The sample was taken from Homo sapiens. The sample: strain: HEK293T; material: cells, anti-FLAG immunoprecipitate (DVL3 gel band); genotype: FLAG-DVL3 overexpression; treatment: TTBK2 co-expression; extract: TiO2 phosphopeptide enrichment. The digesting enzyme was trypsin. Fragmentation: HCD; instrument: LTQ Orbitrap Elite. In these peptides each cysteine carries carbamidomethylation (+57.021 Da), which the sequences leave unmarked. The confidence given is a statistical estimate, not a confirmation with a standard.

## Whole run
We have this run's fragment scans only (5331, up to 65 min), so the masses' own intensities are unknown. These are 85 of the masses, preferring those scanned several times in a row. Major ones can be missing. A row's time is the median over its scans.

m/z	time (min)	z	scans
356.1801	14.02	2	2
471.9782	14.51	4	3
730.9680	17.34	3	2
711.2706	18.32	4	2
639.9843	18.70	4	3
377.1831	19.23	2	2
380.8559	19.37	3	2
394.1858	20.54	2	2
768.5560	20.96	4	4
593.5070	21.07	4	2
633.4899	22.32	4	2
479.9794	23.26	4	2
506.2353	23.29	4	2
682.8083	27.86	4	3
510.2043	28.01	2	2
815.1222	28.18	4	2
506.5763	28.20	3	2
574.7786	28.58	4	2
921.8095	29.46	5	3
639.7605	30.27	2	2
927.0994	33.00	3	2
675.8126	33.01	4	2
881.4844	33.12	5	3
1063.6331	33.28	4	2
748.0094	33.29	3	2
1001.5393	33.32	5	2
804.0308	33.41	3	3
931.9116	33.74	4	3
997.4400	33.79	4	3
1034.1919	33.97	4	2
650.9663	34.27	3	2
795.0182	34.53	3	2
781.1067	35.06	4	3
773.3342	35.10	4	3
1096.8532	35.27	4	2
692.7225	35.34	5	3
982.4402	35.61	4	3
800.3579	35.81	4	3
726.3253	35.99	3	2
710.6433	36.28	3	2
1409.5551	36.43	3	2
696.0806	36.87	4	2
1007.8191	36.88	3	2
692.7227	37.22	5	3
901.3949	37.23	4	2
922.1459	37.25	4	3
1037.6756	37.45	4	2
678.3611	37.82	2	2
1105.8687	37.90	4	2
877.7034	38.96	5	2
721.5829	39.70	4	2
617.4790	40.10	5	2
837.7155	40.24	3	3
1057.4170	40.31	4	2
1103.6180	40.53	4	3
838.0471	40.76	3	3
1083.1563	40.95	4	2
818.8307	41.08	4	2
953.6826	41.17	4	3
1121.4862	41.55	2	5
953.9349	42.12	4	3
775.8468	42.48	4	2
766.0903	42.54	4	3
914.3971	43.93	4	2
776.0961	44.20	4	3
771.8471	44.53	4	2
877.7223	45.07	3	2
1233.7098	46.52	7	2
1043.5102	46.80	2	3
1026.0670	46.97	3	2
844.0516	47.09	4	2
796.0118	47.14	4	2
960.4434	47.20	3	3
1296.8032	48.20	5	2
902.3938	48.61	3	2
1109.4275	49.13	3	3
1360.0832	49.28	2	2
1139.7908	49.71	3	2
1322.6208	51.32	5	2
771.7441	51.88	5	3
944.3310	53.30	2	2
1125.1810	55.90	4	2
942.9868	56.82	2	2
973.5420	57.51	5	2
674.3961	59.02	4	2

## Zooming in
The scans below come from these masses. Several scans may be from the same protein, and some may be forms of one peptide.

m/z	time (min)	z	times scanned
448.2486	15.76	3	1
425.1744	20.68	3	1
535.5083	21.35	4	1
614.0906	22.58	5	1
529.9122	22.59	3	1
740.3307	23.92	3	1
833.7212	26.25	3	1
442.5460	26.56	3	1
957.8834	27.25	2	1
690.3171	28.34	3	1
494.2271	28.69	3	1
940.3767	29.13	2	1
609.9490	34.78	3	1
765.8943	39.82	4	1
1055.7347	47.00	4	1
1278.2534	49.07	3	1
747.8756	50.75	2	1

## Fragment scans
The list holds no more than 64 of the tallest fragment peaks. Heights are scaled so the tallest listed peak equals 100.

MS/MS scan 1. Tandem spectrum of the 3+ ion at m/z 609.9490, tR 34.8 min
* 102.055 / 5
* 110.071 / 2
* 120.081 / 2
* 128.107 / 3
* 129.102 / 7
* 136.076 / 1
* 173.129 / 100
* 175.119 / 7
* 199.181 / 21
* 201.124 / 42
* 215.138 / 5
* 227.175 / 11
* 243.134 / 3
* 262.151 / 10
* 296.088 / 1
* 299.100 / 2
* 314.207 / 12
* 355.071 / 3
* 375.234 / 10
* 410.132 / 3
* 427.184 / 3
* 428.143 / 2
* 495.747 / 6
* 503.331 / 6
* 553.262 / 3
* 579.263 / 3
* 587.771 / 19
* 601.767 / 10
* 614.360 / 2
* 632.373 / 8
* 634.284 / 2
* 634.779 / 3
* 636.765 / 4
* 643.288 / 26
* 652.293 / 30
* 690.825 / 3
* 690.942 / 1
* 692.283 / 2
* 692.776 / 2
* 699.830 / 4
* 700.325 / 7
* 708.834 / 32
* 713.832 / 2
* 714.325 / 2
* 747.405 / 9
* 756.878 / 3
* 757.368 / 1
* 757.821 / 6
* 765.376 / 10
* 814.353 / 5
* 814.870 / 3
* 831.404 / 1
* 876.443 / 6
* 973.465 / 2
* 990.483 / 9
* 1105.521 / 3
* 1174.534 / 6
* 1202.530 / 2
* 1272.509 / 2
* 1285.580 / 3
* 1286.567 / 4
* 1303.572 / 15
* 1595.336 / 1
Labelled peaks:
102.055 imm(E)
173.129 a(2)
175.119 y(1)
199.181 int IL-CO
201.124 b(2)
215.138 int LE-CO
227.175 int IL
243.134 int LE
262.151 y(2)
314.207 b(3)
375.234 y(3)
410.132 int LES[Phospho]
495.747 y(8)++
503.331 y(4)
553.262 y(9)++
587.771 y(10)-H3PO4++
614.360 y(5)-H2O
632.373 y(5)
636.765 y(10)++
652.293 y(11)-H3PO4++
692.283 y(11)-H2O++
692.776 y(11)-NH3++
708.834 y(12)-H3PO4++
747.405 y(6)
757.821 y(12)++
765.376 y(13)-H3PO4++
876.443 y(7)
973.465 y(8)-NH3
990.483 y(8)
1105.521 y(9)
1174.534 y(10)-H3PO4
1272.509 y(10)
1303.572 y(11)-H3PO4
Sequence: SILLES[Phospho]DNEDEKLSR
Reliability: 99%
From: Tau-tubulin kinase 2 (TTBK2, Q6IQ55)

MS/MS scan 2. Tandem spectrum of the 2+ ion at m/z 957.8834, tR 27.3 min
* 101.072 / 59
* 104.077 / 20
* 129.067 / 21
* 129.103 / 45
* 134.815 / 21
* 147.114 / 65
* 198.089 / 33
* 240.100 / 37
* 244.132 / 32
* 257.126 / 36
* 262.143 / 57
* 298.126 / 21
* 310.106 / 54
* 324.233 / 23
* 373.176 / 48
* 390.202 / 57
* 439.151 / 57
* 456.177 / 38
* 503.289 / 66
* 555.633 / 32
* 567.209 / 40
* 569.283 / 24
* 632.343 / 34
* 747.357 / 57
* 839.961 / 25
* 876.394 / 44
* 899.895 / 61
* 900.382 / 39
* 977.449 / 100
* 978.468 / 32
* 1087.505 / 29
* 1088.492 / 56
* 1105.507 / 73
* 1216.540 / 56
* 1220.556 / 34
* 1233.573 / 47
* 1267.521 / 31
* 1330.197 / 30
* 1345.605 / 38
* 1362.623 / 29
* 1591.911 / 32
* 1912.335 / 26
Labelled peaks:
101.072 a(1)
129.103 y(1)-H2O
147.114 y(1)
198.089 b(2)-H3PO4
244.132 y(2)-H2O
257.126 int QQ
262.143 y(2)
373.176 y(3)-NH3
390.202 y(3)
456.177 b(4)-H3PO4
503.289 y(4)
747.357 y(6)
876.394 y(7)
977.449 y(8)
1087.505 y(9)-H2O
1088.492 y(9)-NH3
1105.507 y(9)
1216.540 y(10)-NH3
1233.573 y(10)
Sequence: QS[Phospho]EEQQQTEDELQDK
Reliability: 99%
From: Beta-casein (CSN2, P02666, Bos taurus), a common contaminant

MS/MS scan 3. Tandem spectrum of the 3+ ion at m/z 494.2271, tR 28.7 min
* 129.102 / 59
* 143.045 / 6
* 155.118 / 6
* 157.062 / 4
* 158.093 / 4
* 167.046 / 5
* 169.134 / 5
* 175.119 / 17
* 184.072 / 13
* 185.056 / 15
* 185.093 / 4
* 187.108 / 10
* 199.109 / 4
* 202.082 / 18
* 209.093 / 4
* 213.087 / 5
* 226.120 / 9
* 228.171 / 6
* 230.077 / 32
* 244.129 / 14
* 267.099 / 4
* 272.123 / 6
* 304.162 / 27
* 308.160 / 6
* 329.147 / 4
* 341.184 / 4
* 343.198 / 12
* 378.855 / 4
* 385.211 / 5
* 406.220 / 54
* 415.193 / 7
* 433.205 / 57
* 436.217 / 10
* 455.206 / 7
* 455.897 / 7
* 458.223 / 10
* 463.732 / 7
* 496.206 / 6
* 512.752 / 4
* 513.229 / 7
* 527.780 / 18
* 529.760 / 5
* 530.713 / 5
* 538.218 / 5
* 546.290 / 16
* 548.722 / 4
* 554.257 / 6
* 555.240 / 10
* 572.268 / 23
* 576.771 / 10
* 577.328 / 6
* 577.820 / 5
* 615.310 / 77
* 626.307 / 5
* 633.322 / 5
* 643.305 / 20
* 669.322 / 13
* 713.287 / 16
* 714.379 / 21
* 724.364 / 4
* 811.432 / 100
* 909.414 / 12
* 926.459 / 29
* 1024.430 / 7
Labelled peaks:
158.093 y(1)-NH3
175.119 y(1)
185.093 int DP-CO
202.082 a(2)
213.087 int DP
228.171 int VK
230.077 b(2)
244.129 int KD
304.162 y(2)
308.160 y(5)-H3PO4++
329.147 b(3)
341.184 int KDP
343.198 int DVK
406.220 y(7)-H3PO4++
415.193 y(3)-H2O
433.205 y(3)
455.206 y(7)++
458.223 int DVKD
463.732 y(8)-H3PO4++
527.780 y(9)-H3PO4++
546.290 y(4)
554.257 b(5)-H2O
555.240 b(5)-NH3
572.268 b(5)
576.771 y(9)++
615.310 y(5)-H3PO4
626.307 y(10)++
669.322 b(6)
713.287 y(5)
714.379 y(6)-H3PO4
811.432 y(7)-H3PO4
909.414 y(7)
926.459 y(8)-H3PO4
1024.430 y(8)
Sequence: NDVKDPVS[Phospho]IEER
Reliability: 99%
From: Eukaryotic translation initiation factor 3 subunit B (EIF3B, P55884)

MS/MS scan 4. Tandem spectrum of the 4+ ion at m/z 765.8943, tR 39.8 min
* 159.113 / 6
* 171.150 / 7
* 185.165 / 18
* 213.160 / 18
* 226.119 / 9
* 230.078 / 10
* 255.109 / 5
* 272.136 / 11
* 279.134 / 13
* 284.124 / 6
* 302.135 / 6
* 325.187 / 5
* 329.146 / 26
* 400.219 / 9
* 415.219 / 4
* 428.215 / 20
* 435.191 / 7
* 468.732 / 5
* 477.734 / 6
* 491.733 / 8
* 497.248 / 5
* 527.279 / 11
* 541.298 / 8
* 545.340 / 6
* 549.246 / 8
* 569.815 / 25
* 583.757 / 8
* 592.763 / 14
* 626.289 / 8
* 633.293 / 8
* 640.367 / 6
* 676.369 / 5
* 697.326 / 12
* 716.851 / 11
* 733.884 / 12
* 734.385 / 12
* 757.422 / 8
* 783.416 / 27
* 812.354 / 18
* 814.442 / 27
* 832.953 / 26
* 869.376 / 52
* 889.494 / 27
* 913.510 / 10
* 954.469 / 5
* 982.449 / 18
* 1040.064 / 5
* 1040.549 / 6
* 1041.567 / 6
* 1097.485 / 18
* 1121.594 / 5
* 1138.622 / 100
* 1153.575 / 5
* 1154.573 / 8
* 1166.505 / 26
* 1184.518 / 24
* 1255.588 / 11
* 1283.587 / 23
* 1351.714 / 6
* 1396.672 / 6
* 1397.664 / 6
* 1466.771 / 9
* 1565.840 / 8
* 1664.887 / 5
Labelled peaks:
185.165 int VI-CO
213.160 int VI
226.119 int PQ
230.078 int DN
255.109 b(2)-NH3
272.136 b(2)
284.124 int DSV-H2O
302.135 int DSV
325.187 int VPQ
329.146 int QEA
415.219 int IDSV
428.215 int VVDN
435.191 b(8)++
491.733 b(9)++
497.248 b(4)
545.340 y(4)
549.246 b(10)++
569.815 y(10)++
583.757 b(11)-H2O++
592.763 b(11)++
626.289 b(5)
633.293 b(12)-H2O++
676.369 y(12)++
697.326 b(6)
733.884 y(13)++
734.385 y(13)++ isotope
757.422 y(6)
783.416 y(14)++
812.354 b(7)
814.442 y(7)
832.953 y(15)++
869.376 b(8)
889.494 y(16)++
913.510 y(8)
1040.064 y(19)++
1041.567 y(9)
1097.485 b(10)
1121.594 y(10)-NH3
1138.622 y(10)
1166.505 b(11)-H2O
1184.518 b(11)
1255.588 a(12)
1283.587 b(12)
1396.672 b(13)
1397.664 b(13) isotope
1466.771 y(13)
1565.840 y(14)
1664.887 y(15)
Sequence: DRPQEADGIDSVIVVDNVPQVGPDRLEK
Reliability: 99%
From: Eukaryotic translation initiation factor 3 subunit B (EIF3B, P55884)

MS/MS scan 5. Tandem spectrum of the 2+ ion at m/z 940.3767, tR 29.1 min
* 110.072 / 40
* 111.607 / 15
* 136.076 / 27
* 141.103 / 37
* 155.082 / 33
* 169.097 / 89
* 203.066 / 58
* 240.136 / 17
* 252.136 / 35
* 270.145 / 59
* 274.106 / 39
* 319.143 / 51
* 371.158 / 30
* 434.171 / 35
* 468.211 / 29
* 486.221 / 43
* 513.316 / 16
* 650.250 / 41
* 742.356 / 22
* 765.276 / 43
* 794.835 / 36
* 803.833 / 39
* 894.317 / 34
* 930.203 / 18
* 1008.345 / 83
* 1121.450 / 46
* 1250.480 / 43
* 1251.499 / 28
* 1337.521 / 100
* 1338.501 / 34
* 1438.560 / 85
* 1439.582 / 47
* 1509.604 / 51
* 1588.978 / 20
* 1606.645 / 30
Labelled peaks:
110.072 imm(H)
136.076 imm(Y)
141.103 int AP-CO
169.097 int AP
203.066 b(2)
240.136 int APA
252.136 int PAT-H2O
270.145 int PAT
274.106 b(3)
319.143 y(2)
371.158 b(4)
434.171 y(3)
486.221 int EINE
650.250 y(5)
765.276 y(6)
794.835 y(14)-H2O++
803.833 y(14)++
894.317 y(7)
1008.345 y(8)
1121.450 y(9)
1250.480 y(10)
1337.521 y(11)
1438.560 y(12)
1509.604 y(13)
1606.645 y(14)
Sequence: SDAPATSEINEDSEDHY
Reliability: 99%
From: Tetratricopeptide repeat protein 14 (TTC14, Q96N46)

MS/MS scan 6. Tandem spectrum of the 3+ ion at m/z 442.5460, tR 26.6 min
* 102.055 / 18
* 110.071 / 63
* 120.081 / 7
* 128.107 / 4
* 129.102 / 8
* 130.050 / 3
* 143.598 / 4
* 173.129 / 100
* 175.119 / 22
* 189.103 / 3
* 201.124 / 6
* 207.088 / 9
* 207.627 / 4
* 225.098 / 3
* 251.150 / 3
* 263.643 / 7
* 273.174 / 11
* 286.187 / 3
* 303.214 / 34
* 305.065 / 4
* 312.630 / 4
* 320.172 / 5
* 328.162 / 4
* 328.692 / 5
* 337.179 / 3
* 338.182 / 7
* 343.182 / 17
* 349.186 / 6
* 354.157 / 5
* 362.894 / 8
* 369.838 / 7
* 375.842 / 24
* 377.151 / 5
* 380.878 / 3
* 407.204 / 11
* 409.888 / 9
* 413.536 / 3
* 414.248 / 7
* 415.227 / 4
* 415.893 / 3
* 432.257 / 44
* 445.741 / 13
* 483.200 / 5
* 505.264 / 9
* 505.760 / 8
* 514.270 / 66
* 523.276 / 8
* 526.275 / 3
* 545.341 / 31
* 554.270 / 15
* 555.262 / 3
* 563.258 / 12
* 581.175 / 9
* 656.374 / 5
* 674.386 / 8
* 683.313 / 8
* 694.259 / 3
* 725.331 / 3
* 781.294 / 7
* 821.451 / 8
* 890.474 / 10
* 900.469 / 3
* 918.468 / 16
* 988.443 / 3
Labelled peaks:
102.055 imm(E)
110.071 imm(H)
120.081 imm(F)
143.598 y(2)-NH3++
173.129 a(2)
175.119 y(1)
201.124 b(2)
207.627 y(3)-H2O++
251.150 int IH
273.174 y(4)++
286.187 y(2)-NH3
303.214 y(2)
305.065 int HS[Phospho]
320.172 b(3)-H2O
328.692 y(5)-H2O++
338.182 b(3)
375.842 y(8)+++
407.204 b(4)-H3PO4
409.888 parent-H3PO4+++
413.536 y(9)+++
414.248 y(3)-H2O
415.227 y(3)-NH3
432.257 y(3)
445.741 y(7)-H3PO4++
514.270 y(8)-H3PO4++
545.341 y(4)
554.270 b(5)-H3PO4
563.258 y(8)++
581.175 int HS[Phospho]FE
656.374 y(5)-H2O
674.386 y(5)
683.313 b(6)-H3PO4
781.294 b(6)
821.451 y(6)
890.474 y(7)-H3PO4
988.443 y(7)
Sequence: SIHS[Phospho]FELEKR
Reliability: 99%
From: Tau-tubulin kinase 2 (TTBK2, Q6IQ55)

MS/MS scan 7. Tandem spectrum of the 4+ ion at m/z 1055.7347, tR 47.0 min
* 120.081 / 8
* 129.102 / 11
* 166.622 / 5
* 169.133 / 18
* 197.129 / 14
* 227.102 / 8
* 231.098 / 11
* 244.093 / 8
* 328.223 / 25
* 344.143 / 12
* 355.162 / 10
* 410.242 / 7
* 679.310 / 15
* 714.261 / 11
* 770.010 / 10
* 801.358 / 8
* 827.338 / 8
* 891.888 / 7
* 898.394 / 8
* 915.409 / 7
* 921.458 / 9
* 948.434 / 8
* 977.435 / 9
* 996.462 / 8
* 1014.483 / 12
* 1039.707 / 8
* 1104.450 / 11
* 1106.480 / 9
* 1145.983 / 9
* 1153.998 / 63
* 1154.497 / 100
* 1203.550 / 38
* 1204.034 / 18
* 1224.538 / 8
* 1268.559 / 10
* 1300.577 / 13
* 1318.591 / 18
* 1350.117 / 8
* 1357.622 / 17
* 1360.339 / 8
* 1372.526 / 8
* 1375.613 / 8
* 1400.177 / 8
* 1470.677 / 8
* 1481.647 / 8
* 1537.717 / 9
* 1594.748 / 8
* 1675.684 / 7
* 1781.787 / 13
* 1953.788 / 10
Labelled peaks:
129.102 y(1)-H2O
169.133 int VP-CO
197.129 int VP
227.102 int PE
231.098 a(2)
244.093 int QD
328.223 int ILT
355.162 int PEQ
679.310 b(12)++
714.261 int PEQDDE
770.010 y(19)+++
801.358 b(7)
898.394 b(8)-NH3
915.409 b(8)
977.435 y(8)
996.462 b(9)-H2O
1014.483 b(9)
1106.480 y(9)
1145.983 y(19)-NH3++
1154.497 y(19)++
1203.550 y(10)
1204.034 y(20)++
1268.559 y(21)++
1300.577 y(11)-H2O
1318.591 y(11)
1357.622 b(12)
1375.613 y(23)++
1470.677 b(13)
1481.647 y(12)
1594.748 y(13)
1953.788 y(16)
Sequence: EEKDGELNVLDDILTEVPEQDDELYN[Deamidated]PESEQDKNEK
Reliability: 85%
Runners-up: other (confidence 15%)
From: YTH domain-containing protein 1 (YTHDC1, Q96MU7)

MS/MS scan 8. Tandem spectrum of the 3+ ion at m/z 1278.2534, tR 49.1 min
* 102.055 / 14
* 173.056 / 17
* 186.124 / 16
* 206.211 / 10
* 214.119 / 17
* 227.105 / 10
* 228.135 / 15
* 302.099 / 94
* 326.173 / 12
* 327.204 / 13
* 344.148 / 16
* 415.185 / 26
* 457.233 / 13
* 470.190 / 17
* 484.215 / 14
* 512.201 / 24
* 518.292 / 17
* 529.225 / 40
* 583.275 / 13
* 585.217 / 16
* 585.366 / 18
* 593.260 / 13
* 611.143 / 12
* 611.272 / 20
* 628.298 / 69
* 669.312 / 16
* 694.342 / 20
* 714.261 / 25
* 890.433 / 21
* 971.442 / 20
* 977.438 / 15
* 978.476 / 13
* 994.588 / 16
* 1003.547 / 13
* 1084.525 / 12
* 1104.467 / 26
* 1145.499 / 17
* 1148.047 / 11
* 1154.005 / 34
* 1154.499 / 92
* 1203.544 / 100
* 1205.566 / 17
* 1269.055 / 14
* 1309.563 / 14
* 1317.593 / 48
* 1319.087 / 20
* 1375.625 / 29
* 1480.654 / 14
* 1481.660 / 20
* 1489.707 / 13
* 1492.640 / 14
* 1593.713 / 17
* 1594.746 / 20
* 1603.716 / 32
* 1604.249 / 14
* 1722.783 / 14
Labelled peaks:
102.055 imm(E)
173.056 b(2)
186.124 int NV-CO
214.119 int NV
228.135 int LN
302.099 b(3)
326.173 int EVP
327.204 int LNV
344.148 int LDD
415.185 b(4)
457.233 int LDDI
470.190 int PEQD
512.201 b(5)-NH3
518.292 y(4)
529.225 b(5)
585.217 int PEQDD
611.272 b(6)-NH3
628.298 b(6)
714.261 int PEQDDE
890.433 y(7)
971.442 b(9)
977.438 y(8)
1084.525 b(10)
1145.499 y(19)-NH3++
1154.005 y(19)++
1203.544 y(10)
1309.563 y(22)-H2O++
1317.593 y(11)
1480.654 y(12)
1481.660 y(12) isotope
1593.713 y(13)
1594.746 y(27)-NH3++
1722.783 y(14)
Sequence: DGELNVLDDILTEVPEQDDELYNPESEQDKNEK
Reliability: 99%
From: YTH domain-containing protein 1 (YTHDC1, Q96MU7)

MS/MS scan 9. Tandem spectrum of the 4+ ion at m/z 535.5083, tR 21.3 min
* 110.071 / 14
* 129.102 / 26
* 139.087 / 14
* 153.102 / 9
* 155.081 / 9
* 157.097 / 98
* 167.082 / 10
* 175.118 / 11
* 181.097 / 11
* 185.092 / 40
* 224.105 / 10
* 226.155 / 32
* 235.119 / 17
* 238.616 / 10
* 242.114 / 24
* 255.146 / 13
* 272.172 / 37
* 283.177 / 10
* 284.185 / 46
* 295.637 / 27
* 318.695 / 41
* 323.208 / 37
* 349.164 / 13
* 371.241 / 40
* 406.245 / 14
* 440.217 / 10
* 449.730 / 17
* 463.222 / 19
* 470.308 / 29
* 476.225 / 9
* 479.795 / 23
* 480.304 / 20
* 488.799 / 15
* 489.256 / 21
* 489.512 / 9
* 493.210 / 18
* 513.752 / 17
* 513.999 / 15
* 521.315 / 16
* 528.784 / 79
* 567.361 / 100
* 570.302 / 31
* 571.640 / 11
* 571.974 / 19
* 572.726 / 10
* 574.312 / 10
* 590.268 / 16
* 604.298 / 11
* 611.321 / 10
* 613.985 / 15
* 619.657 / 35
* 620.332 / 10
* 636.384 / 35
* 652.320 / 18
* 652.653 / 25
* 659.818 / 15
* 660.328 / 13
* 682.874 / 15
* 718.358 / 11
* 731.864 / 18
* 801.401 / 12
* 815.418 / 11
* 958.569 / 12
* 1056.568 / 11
Labelled peaks:
110.071 imm(H)
155.081 int PG
157.097 a(2)
167.082 b(2)-H2O
175.118 y(1)
185.092 b(2)
224.105 b(3)-H2O
226.155 int PK
235.119 int PH
242.114 b(3)
255.146 y(2)-NH3
272.172 y(2)
284.185 y(5)++
318.695 y(6)-H3PO4++
323.208 int PPK
349.164 int PHN
371.241 y(3)
470.308 y(4)
476.225 int PGSPH
479.795 y(9)-H3PO4++
513.752 y(18)++++
513.999 y(18)++++ isotope
528.784 y(9)++
567.361 y(5)
570.302 y(10)-H3PO4++
574.312 int PHNPK
590.268 b(16)+++
604.298 y(15)+++
636.384 y(6)-H3PO4
652.320 y(17)+++
652.653 y(17)+++ isotope
682.874 y(12)-H3PO4++
731.864 y(12)++
1056.568 y(9)
Sequence: SPGSPHNPKT[Phospho]PPKS[Phospho]PVVPR
Reliability: 99%
From: Tau-tubulin kinase 2 (TTBK2, Q6IQ55)

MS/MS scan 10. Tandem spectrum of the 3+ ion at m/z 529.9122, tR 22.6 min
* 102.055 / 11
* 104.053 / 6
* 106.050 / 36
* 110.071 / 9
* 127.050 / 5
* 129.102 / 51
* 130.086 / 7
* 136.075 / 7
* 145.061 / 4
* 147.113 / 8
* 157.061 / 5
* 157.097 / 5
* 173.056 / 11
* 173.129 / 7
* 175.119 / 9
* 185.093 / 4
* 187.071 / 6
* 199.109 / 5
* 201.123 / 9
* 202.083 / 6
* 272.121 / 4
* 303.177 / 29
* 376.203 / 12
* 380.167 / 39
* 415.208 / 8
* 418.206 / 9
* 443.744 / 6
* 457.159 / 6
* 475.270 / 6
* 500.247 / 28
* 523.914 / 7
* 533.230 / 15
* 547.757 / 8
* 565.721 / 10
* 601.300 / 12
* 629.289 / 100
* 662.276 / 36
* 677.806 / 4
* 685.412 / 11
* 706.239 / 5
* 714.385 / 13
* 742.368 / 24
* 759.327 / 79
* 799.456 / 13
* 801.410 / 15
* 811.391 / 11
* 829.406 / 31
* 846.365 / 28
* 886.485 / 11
Labelled peaks:
102.055 imm(E)
157.097 int SP-CO
173.129 int IS-CO
175.119 y(1)
185.093 int SP
201.123 int IS
303.177 y(2)
380.167 y(6)++
415.208 b(7)++
418.206 y(3)
457.159 int PEDD
500.247 b(4)
523.914 parent-H2O+++
533.230 y(4)
629.289 b(5)
662.276 y(5)
742.368 b(6)
759.327 y(6)
801.410 a(7)
811.391 b(7)-H2O
829.406 b(7)
846.365 y(7)
Sequence: REVDEISPEDDQR
Reliability: 99%
From: RNA-binding protein 15 (RBM15, Q96T37)

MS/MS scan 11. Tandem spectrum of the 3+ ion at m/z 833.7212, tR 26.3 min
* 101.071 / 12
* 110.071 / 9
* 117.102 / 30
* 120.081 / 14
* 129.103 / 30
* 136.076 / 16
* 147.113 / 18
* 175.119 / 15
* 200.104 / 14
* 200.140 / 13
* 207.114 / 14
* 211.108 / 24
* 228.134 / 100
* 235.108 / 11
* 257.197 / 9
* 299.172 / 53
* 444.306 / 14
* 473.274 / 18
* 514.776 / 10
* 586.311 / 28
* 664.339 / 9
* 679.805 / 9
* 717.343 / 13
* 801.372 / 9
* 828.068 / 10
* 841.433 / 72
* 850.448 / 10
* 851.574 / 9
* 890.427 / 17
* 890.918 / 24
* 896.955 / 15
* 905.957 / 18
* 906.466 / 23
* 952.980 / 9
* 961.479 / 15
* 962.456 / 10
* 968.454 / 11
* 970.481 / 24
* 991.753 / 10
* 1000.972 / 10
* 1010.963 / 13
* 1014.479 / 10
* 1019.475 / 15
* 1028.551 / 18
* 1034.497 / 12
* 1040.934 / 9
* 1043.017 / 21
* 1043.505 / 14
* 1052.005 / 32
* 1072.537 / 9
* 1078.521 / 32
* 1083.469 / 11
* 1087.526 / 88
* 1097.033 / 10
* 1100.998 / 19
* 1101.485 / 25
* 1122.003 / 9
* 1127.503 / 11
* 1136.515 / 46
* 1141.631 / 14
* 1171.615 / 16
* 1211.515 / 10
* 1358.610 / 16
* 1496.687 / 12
Labelled peaks:
101.071 imm(Q)
136.076 imm(Y)
175.119 y(1)
200.104 int QA
200.140 a(2)
207.114 int AY-CO
211.108 b(2)-NH3
228.134 b(2)
235.108 int AY
299.172 b(3)
444.306 y(3)
586.311 y(10)++
664.339 y(12)-H3PO4++
841.433 y(16)-H3PO4++
890.427 y(16)++
905.957 y(17)-H3PO4++
906.466 y(17)-H3PO4++ isotope
970.481 y(18)-H3PO4++
1010.963 y(18)-NH3++
1019.475 y(18)++
1052.005 y(19)-H3PO4++
1087.526 y(20)-H3PO4++
1100.998 y(19)++
1127.503 y(20)-H2O++
1136.515 y(20)++
1171.615 y(10)
1496.687 y(13)
Sequence: VQAYEEPSVASS[Phospho]PNGKESDLRR
Reliability: 80%
Runners-up: VQAYEEPSVAS[Phospho]SPNGKESDLRR (confidence 10%)
Too few site-determining ions to place the modification firmly.
From: Ribonucleases P/MRP protein subunit POP1 (POP1, Q99575)

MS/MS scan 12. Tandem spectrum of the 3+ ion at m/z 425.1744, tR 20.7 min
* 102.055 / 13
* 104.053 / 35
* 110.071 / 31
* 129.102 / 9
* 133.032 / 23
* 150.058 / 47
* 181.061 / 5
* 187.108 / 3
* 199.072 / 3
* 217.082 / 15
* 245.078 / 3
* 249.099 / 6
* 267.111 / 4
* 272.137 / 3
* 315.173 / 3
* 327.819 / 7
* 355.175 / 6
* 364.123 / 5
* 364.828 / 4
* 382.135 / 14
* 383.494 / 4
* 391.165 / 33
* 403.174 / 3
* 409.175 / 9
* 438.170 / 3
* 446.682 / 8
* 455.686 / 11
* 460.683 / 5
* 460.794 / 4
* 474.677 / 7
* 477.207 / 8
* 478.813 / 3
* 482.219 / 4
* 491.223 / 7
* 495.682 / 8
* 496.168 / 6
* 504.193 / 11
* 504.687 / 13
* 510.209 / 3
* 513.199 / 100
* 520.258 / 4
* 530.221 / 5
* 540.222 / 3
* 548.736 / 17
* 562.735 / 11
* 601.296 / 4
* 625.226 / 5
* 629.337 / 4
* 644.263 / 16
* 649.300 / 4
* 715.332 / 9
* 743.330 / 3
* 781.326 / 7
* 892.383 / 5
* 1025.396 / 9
Labelled peaks:
102.055 imm(E)
104.053 imm(M)
110.071 imm(H)
150.058 y(1)
217.082 a(2)
245.078 b(2)
249.099 int EH-H2O
267.111 int EH
272.137 int RD
364.123 b(3)-H2O
382.135 b(3)
446.682 b(7)-H2O++
455.686 b(7)++
504.193 b(8)-H2O++
504.687 b(8)-NH3++
513.199 b(8)++
520.258 y(4)
530.221 int EERD
562.735 b(9)++
625.226 b(5)
649.300 y(5)
892.383 y(7)
1025.396 b(8)
Sequence: DEHNEERDVM
Reliability: 99%
From: DNA replication licensing factor MCM5 (MCM5, P33992)

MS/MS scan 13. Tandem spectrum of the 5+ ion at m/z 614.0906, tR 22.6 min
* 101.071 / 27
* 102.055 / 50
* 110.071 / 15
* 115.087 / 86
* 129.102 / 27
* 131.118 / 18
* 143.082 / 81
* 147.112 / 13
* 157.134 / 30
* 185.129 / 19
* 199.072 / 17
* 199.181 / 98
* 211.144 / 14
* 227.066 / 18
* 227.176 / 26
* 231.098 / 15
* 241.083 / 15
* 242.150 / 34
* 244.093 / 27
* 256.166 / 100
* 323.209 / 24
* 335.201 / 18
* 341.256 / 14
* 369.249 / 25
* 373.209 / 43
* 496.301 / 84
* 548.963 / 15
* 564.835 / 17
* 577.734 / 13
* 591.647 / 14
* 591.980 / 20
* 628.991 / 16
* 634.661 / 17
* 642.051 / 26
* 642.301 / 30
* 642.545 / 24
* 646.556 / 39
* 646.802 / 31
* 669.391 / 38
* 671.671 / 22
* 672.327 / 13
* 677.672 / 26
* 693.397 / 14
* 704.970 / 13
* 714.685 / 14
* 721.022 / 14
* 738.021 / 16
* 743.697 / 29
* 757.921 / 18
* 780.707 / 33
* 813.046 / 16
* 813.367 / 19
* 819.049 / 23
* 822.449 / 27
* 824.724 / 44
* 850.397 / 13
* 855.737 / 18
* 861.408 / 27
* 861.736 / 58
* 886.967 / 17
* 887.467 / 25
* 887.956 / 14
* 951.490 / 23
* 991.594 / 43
Labelled peaks:
101.071 imm(Q)
102.055 imm(E)
110.071 imm(H)
115.087 a(2)
129.102 y(1)-H2O
143.082 b(2)
147.112 y(1)
157.134 int AL-CO
185.129 int AL
199.181 int LI-CO
227.176 int LI
242.150 y(4)-H2O++
244.093 int QD
256.166 b(3)
323.209 int PPK
335.201 y(6)++
341.256 a(4)
369.249 b(4)
373.209 y(3)
496.301 y(9)++
564.835 y(10)++
591.647 y(15)+++
591.980 y(15)+++ isotope
634.661 y(16)+++
669.391 y(6)
677.672 y(17)+++
693.397 y(12)++
757.921 y(13)++
819.049 y(20)+++
822.449 y(14)++
886.967 y(15)++
887.467 y(15)++ isotope
951.490 y(16)++
991.594 y(9)
Sequence: AALIQDQS[Phospho]EEEEEEEKHPPKPAKPEK
Reliability: 99%
From: ATP-binding cassette sub-family F member 1 (ABCF1, Q8NE71)

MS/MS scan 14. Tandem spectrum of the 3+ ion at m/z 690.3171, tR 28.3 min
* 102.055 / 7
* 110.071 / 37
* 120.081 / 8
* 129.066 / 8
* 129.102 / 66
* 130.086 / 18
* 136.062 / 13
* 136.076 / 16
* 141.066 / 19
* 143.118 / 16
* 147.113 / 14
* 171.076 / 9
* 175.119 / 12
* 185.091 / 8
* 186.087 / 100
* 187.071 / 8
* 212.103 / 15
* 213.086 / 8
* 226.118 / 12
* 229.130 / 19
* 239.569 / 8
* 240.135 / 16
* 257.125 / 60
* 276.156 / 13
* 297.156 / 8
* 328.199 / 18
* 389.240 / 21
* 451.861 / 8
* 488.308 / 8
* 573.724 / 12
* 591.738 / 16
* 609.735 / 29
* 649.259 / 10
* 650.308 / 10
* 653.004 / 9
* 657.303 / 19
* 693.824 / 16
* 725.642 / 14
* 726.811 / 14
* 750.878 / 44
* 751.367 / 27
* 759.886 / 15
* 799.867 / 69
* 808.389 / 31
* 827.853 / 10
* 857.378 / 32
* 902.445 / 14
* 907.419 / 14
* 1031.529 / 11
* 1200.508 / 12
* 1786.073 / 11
Labelled peaks:
102.055 imm(E)
110.071 imm(H)
129.066 int GA
129.102 y(1)-H2O
130.086 y(1)-NH3
147.113 y(1)
185.091 int DP-CO
186.087 b(3)
213.086 int DP
229.130 a(4)
257.125 b(4)
276.156 y(2)
389.240 y(3)
488.308 y(4)
650.308 y(11)++
693.824 y(12)++
750.878 y(14)-H3PO4++
799.867 y(14)++
808.389 y(15)-H3PO4++
857.378 y(15)++
1031.529 y(9)-H3PO4
Sequence: GGAAVDPDSGLEHS[Phospho]AHVLEK
Reliability: 95%
From: Poly [ADP-ribose] polymerase 1 (PARP1, P09874)

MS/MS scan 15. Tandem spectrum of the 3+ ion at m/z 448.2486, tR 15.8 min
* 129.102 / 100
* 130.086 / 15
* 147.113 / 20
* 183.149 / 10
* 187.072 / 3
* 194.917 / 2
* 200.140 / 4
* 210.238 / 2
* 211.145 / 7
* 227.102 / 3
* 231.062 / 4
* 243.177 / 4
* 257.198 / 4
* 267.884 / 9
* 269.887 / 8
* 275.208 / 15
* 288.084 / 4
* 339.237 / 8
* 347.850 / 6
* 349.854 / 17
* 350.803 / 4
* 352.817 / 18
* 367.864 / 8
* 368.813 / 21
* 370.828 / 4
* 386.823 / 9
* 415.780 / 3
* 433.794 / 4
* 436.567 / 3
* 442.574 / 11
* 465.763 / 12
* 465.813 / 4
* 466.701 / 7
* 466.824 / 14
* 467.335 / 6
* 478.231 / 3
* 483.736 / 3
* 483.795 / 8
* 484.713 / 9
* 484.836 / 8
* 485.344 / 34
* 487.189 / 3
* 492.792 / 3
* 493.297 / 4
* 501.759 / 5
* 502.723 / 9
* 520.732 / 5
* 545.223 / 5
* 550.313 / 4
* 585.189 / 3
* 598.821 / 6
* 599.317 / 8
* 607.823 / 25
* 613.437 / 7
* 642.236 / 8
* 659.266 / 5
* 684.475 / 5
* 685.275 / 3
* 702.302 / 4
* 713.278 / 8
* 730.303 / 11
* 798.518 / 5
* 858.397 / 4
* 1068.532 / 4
Labelled peaks:
129.102 y(1)-H2O
130.086 y(1)-NH3
147.113 y(1)
227.102 b(2)-NH3
243.177 y(4)++
257.198 y(2)-H2O
275.208 y(2)
288.084 int DDG
339.237 int KPI
442.574 parent-NH3+++
467.335 y(4)-H2O
478.231 b(9)++
483.795 y(9)-H2O++
485.344 y(4)
492.792 y(9)++
545.223 b(5)
550.313 y(10)++
598.821 b(11)++
599.317 y(11)-NH3++
607.823 y(11)++
613.437 y(5)
642.236 b(6)-NH3
659.266 b(6)
684.475 y(6)
702.302 a(7)
713.278 b(7)-NH3
730.303 b(7)
798.518 y(7)
858.397 b(8)
1068.532 b(10)
Sequence: KDDGENAKPIKK
Reliability: 99%
From: Ribonucleases P/MRP protein subunit POP1 (POP1, Q99575)

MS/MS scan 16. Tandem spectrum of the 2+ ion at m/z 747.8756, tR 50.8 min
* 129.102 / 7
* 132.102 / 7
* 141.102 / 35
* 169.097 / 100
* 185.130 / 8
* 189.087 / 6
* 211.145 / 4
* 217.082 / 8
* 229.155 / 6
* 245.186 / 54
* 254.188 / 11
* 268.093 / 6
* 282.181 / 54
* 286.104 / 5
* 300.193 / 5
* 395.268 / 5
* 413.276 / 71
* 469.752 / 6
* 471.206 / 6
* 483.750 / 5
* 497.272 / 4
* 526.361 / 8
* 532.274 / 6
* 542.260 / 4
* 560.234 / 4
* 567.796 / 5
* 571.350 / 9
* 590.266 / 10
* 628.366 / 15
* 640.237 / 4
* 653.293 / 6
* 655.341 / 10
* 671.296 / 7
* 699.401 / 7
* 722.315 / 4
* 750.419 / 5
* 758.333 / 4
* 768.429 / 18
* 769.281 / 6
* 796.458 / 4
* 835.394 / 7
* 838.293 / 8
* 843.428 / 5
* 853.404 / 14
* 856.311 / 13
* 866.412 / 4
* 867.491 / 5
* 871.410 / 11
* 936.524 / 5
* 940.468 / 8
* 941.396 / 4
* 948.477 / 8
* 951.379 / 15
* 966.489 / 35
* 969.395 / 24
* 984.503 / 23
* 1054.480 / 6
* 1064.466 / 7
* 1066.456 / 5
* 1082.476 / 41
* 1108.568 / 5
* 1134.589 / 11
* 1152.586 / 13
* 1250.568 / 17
Labelled peaks:
132.102 y(1)
141.102 int PA-CO
169.097 int PA
185.130 int AL
189.087 a(2)
211.145 int LP
217.082 b(2)
245.186 y(2)
282.181 int LPA
286.104 b(3)-H3PO4
395.268 y(4)-H2O
413.276 y(4)
526.361 y(5)
542.260 b(6)-H3PO4
590.266 b(11)++
640.237 b(6)
671.296 b(7)-H3PO4
758.333 b(8)-H3PO4
769.281 b(7)
838.293 b(8)-H2O
856.311 b(8)
871.410 b(9)-H3PO4
941.396 a(9)
951.379 b(9)-H2O
969.395 b(9)
984.503 b(10)-H3PO4
1054.480 a(10)
1064.466 b(10)-H2O
1082.476 b(10)
1152.586 b(12)-H3PO4
1250.568 b(12)
Sequence: DTS[Phospho]AGKESILPALL
Reliability: 95%
From: Tau-tubulin kinase 2 (TTBK2, Q6IQ55)

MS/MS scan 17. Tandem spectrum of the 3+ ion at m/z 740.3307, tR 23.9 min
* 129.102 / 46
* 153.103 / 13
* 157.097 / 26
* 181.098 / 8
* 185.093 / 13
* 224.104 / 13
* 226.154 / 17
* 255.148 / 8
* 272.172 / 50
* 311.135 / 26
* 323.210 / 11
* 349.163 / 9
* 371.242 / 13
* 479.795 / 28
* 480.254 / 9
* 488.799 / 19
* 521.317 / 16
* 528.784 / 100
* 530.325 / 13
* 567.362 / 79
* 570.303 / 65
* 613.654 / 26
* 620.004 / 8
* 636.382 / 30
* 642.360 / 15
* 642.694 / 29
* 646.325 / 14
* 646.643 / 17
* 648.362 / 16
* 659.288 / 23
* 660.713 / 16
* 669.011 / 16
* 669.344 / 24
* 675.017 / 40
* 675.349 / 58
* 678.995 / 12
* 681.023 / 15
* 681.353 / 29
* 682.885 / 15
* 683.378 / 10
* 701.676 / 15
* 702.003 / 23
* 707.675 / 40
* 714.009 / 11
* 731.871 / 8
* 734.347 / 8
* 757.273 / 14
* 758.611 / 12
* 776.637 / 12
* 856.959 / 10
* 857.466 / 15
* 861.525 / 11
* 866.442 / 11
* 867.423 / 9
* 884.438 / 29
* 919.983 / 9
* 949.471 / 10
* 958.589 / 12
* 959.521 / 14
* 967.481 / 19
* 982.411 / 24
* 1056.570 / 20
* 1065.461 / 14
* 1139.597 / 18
Compared with scan 9, the neutral mass is about 79.97 Da heavier. Shared peaks include that scan's b(2), y(2), y(3), y(5), y(9), y(9)++ and y(12)++.
Labelled peaks:
157.097 a(2)
185.093 b(2)
224.104 b(3)-H2O
226.154 int PK
255.148 y(2)-NH3
272.172 y(2)
311.135 b(4)-H3PO4
323.210 int PPK
349.163 int PHN
371.242 y(3)
479.795 y(9)-H3PO4++
480.254 y(8)++
528.784 y(9)++
567.362 y(5)
570.303 y(10)-H3PO4++
636.382 y(6)-H3PO4
659.288 b(7)-H3PO4
682.885 y(12)-H3PO4++
707.675 parent-H3PO4+++
731.871 y(12)++
734.347 y(6)
757.273 b(7)
856.959 y(15)-H3PO4++
857.466 y(15)-H3PO4++ isotope
861.525 y(8)-H3PO4
884.438 b(9)-H3PO4
958.589 y(9)-H3PO4
959.521 y(8)
982.411 b(9)
1056.570 y(9)
1065.461 b(10)-H3PO4
1139.597 y(10)-H3PO4
Sequence: SPGS[Phospho]PHNPKT[Phospho]PPKS[Phospho]PVVPR
Reliability: 60%
Runners-up: S[Phospho]PGSPHNPKT[Phospho]PPKS[Phospho]PVVPR (confidence 30%)
Too few site-determining ions to place the modification firmly.
From: Tau-tubulin kinase 2 (TTBK2, Q6IQ55)

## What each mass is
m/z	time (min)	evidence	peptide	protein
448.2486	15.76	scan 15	KDDGENAKPIKK	POP1
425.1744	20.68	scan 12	DEHNEERDVM	MCM5
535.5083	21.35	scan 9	SPGSPHNPKT[Phospho]PPKS[Phospho]PVVPR	TTBK2
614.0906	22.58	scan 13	AALIQDQS[Phospho]EEEEEEEKHPPKPAKPEK	ABCF1
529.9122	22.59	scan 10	REVDEISPEDDQR	RBM15
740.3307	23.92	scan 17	SPGS[Phospho]PHNPKT[Phospho]PPKS[Phospho]PVVPR (site uncertain)	TTBK2
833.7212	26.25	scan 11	VQAYEEPSVASS[Phospho]PNGKESDLRR (site uncertain)	POP1
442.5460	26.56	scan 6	SIHS[Phospho]FELEKR	TTBK2
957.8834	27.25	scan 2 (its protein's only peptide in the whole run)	QS[Phospho]EEQQQTEDELQDK	CSN2 of Bos taurus, a contaminant (rests on one peptide)
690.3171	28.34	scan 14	GGAAVDPDSGLEHS[Phospho]AHVLEK	PARP1
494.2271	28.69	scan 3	NDVKDPVS[Phospho]IEER	EIF3B
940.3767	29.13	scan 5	SDAPATSEINEDSEDHY	TTC14
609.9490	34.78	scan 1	SILLES[Phospho]DNEDEKLSR	TTBK2
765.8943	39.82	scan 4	DRPQEADGIDSVIVVDNVPQVGPDRLEK	EIF3B
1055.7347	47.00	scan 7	EEKDGELNVLDDILTEVPEQDDELYN[Deamidated]PESEQDKNEK	YTHDC1
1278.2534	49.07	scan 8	DGELNVLDDILTEVPEQDDELYNPESEQDKNEK	YTHDC1
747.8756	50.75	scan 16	DTS[Phospho]AGKESILPALL	TTBK2

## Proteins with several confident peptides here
- Scans 1, 6, 9, 16 and 17: 4 peptides of Tau-tubulin kinase 2 (TTBK2, Q6IQ55). These scans cover residues 445-454, 477-490, 781-795 and 1130-1148 of its 1244 residues.
- Scans 3 and 4: 2 peptides of Eukaryotic translation initiation factor 3 subunit B (EIF3B, P55884). These scans cover residues 175-202 and 321-332 of its 814 residues.
- Scans 7 and 8: 2 peptides of YTH domain-containing protein 1 (YTHDC1, Q96MU7). These scans cover residues 7-42 of its 727 residues.
- Scans 11 and 15: 2 peptides of Ribonucleases P/MRP protein subunit POP1 (POP1, Q99575). These scans cover residues 387-398 and 719-740 of its 1024 residues.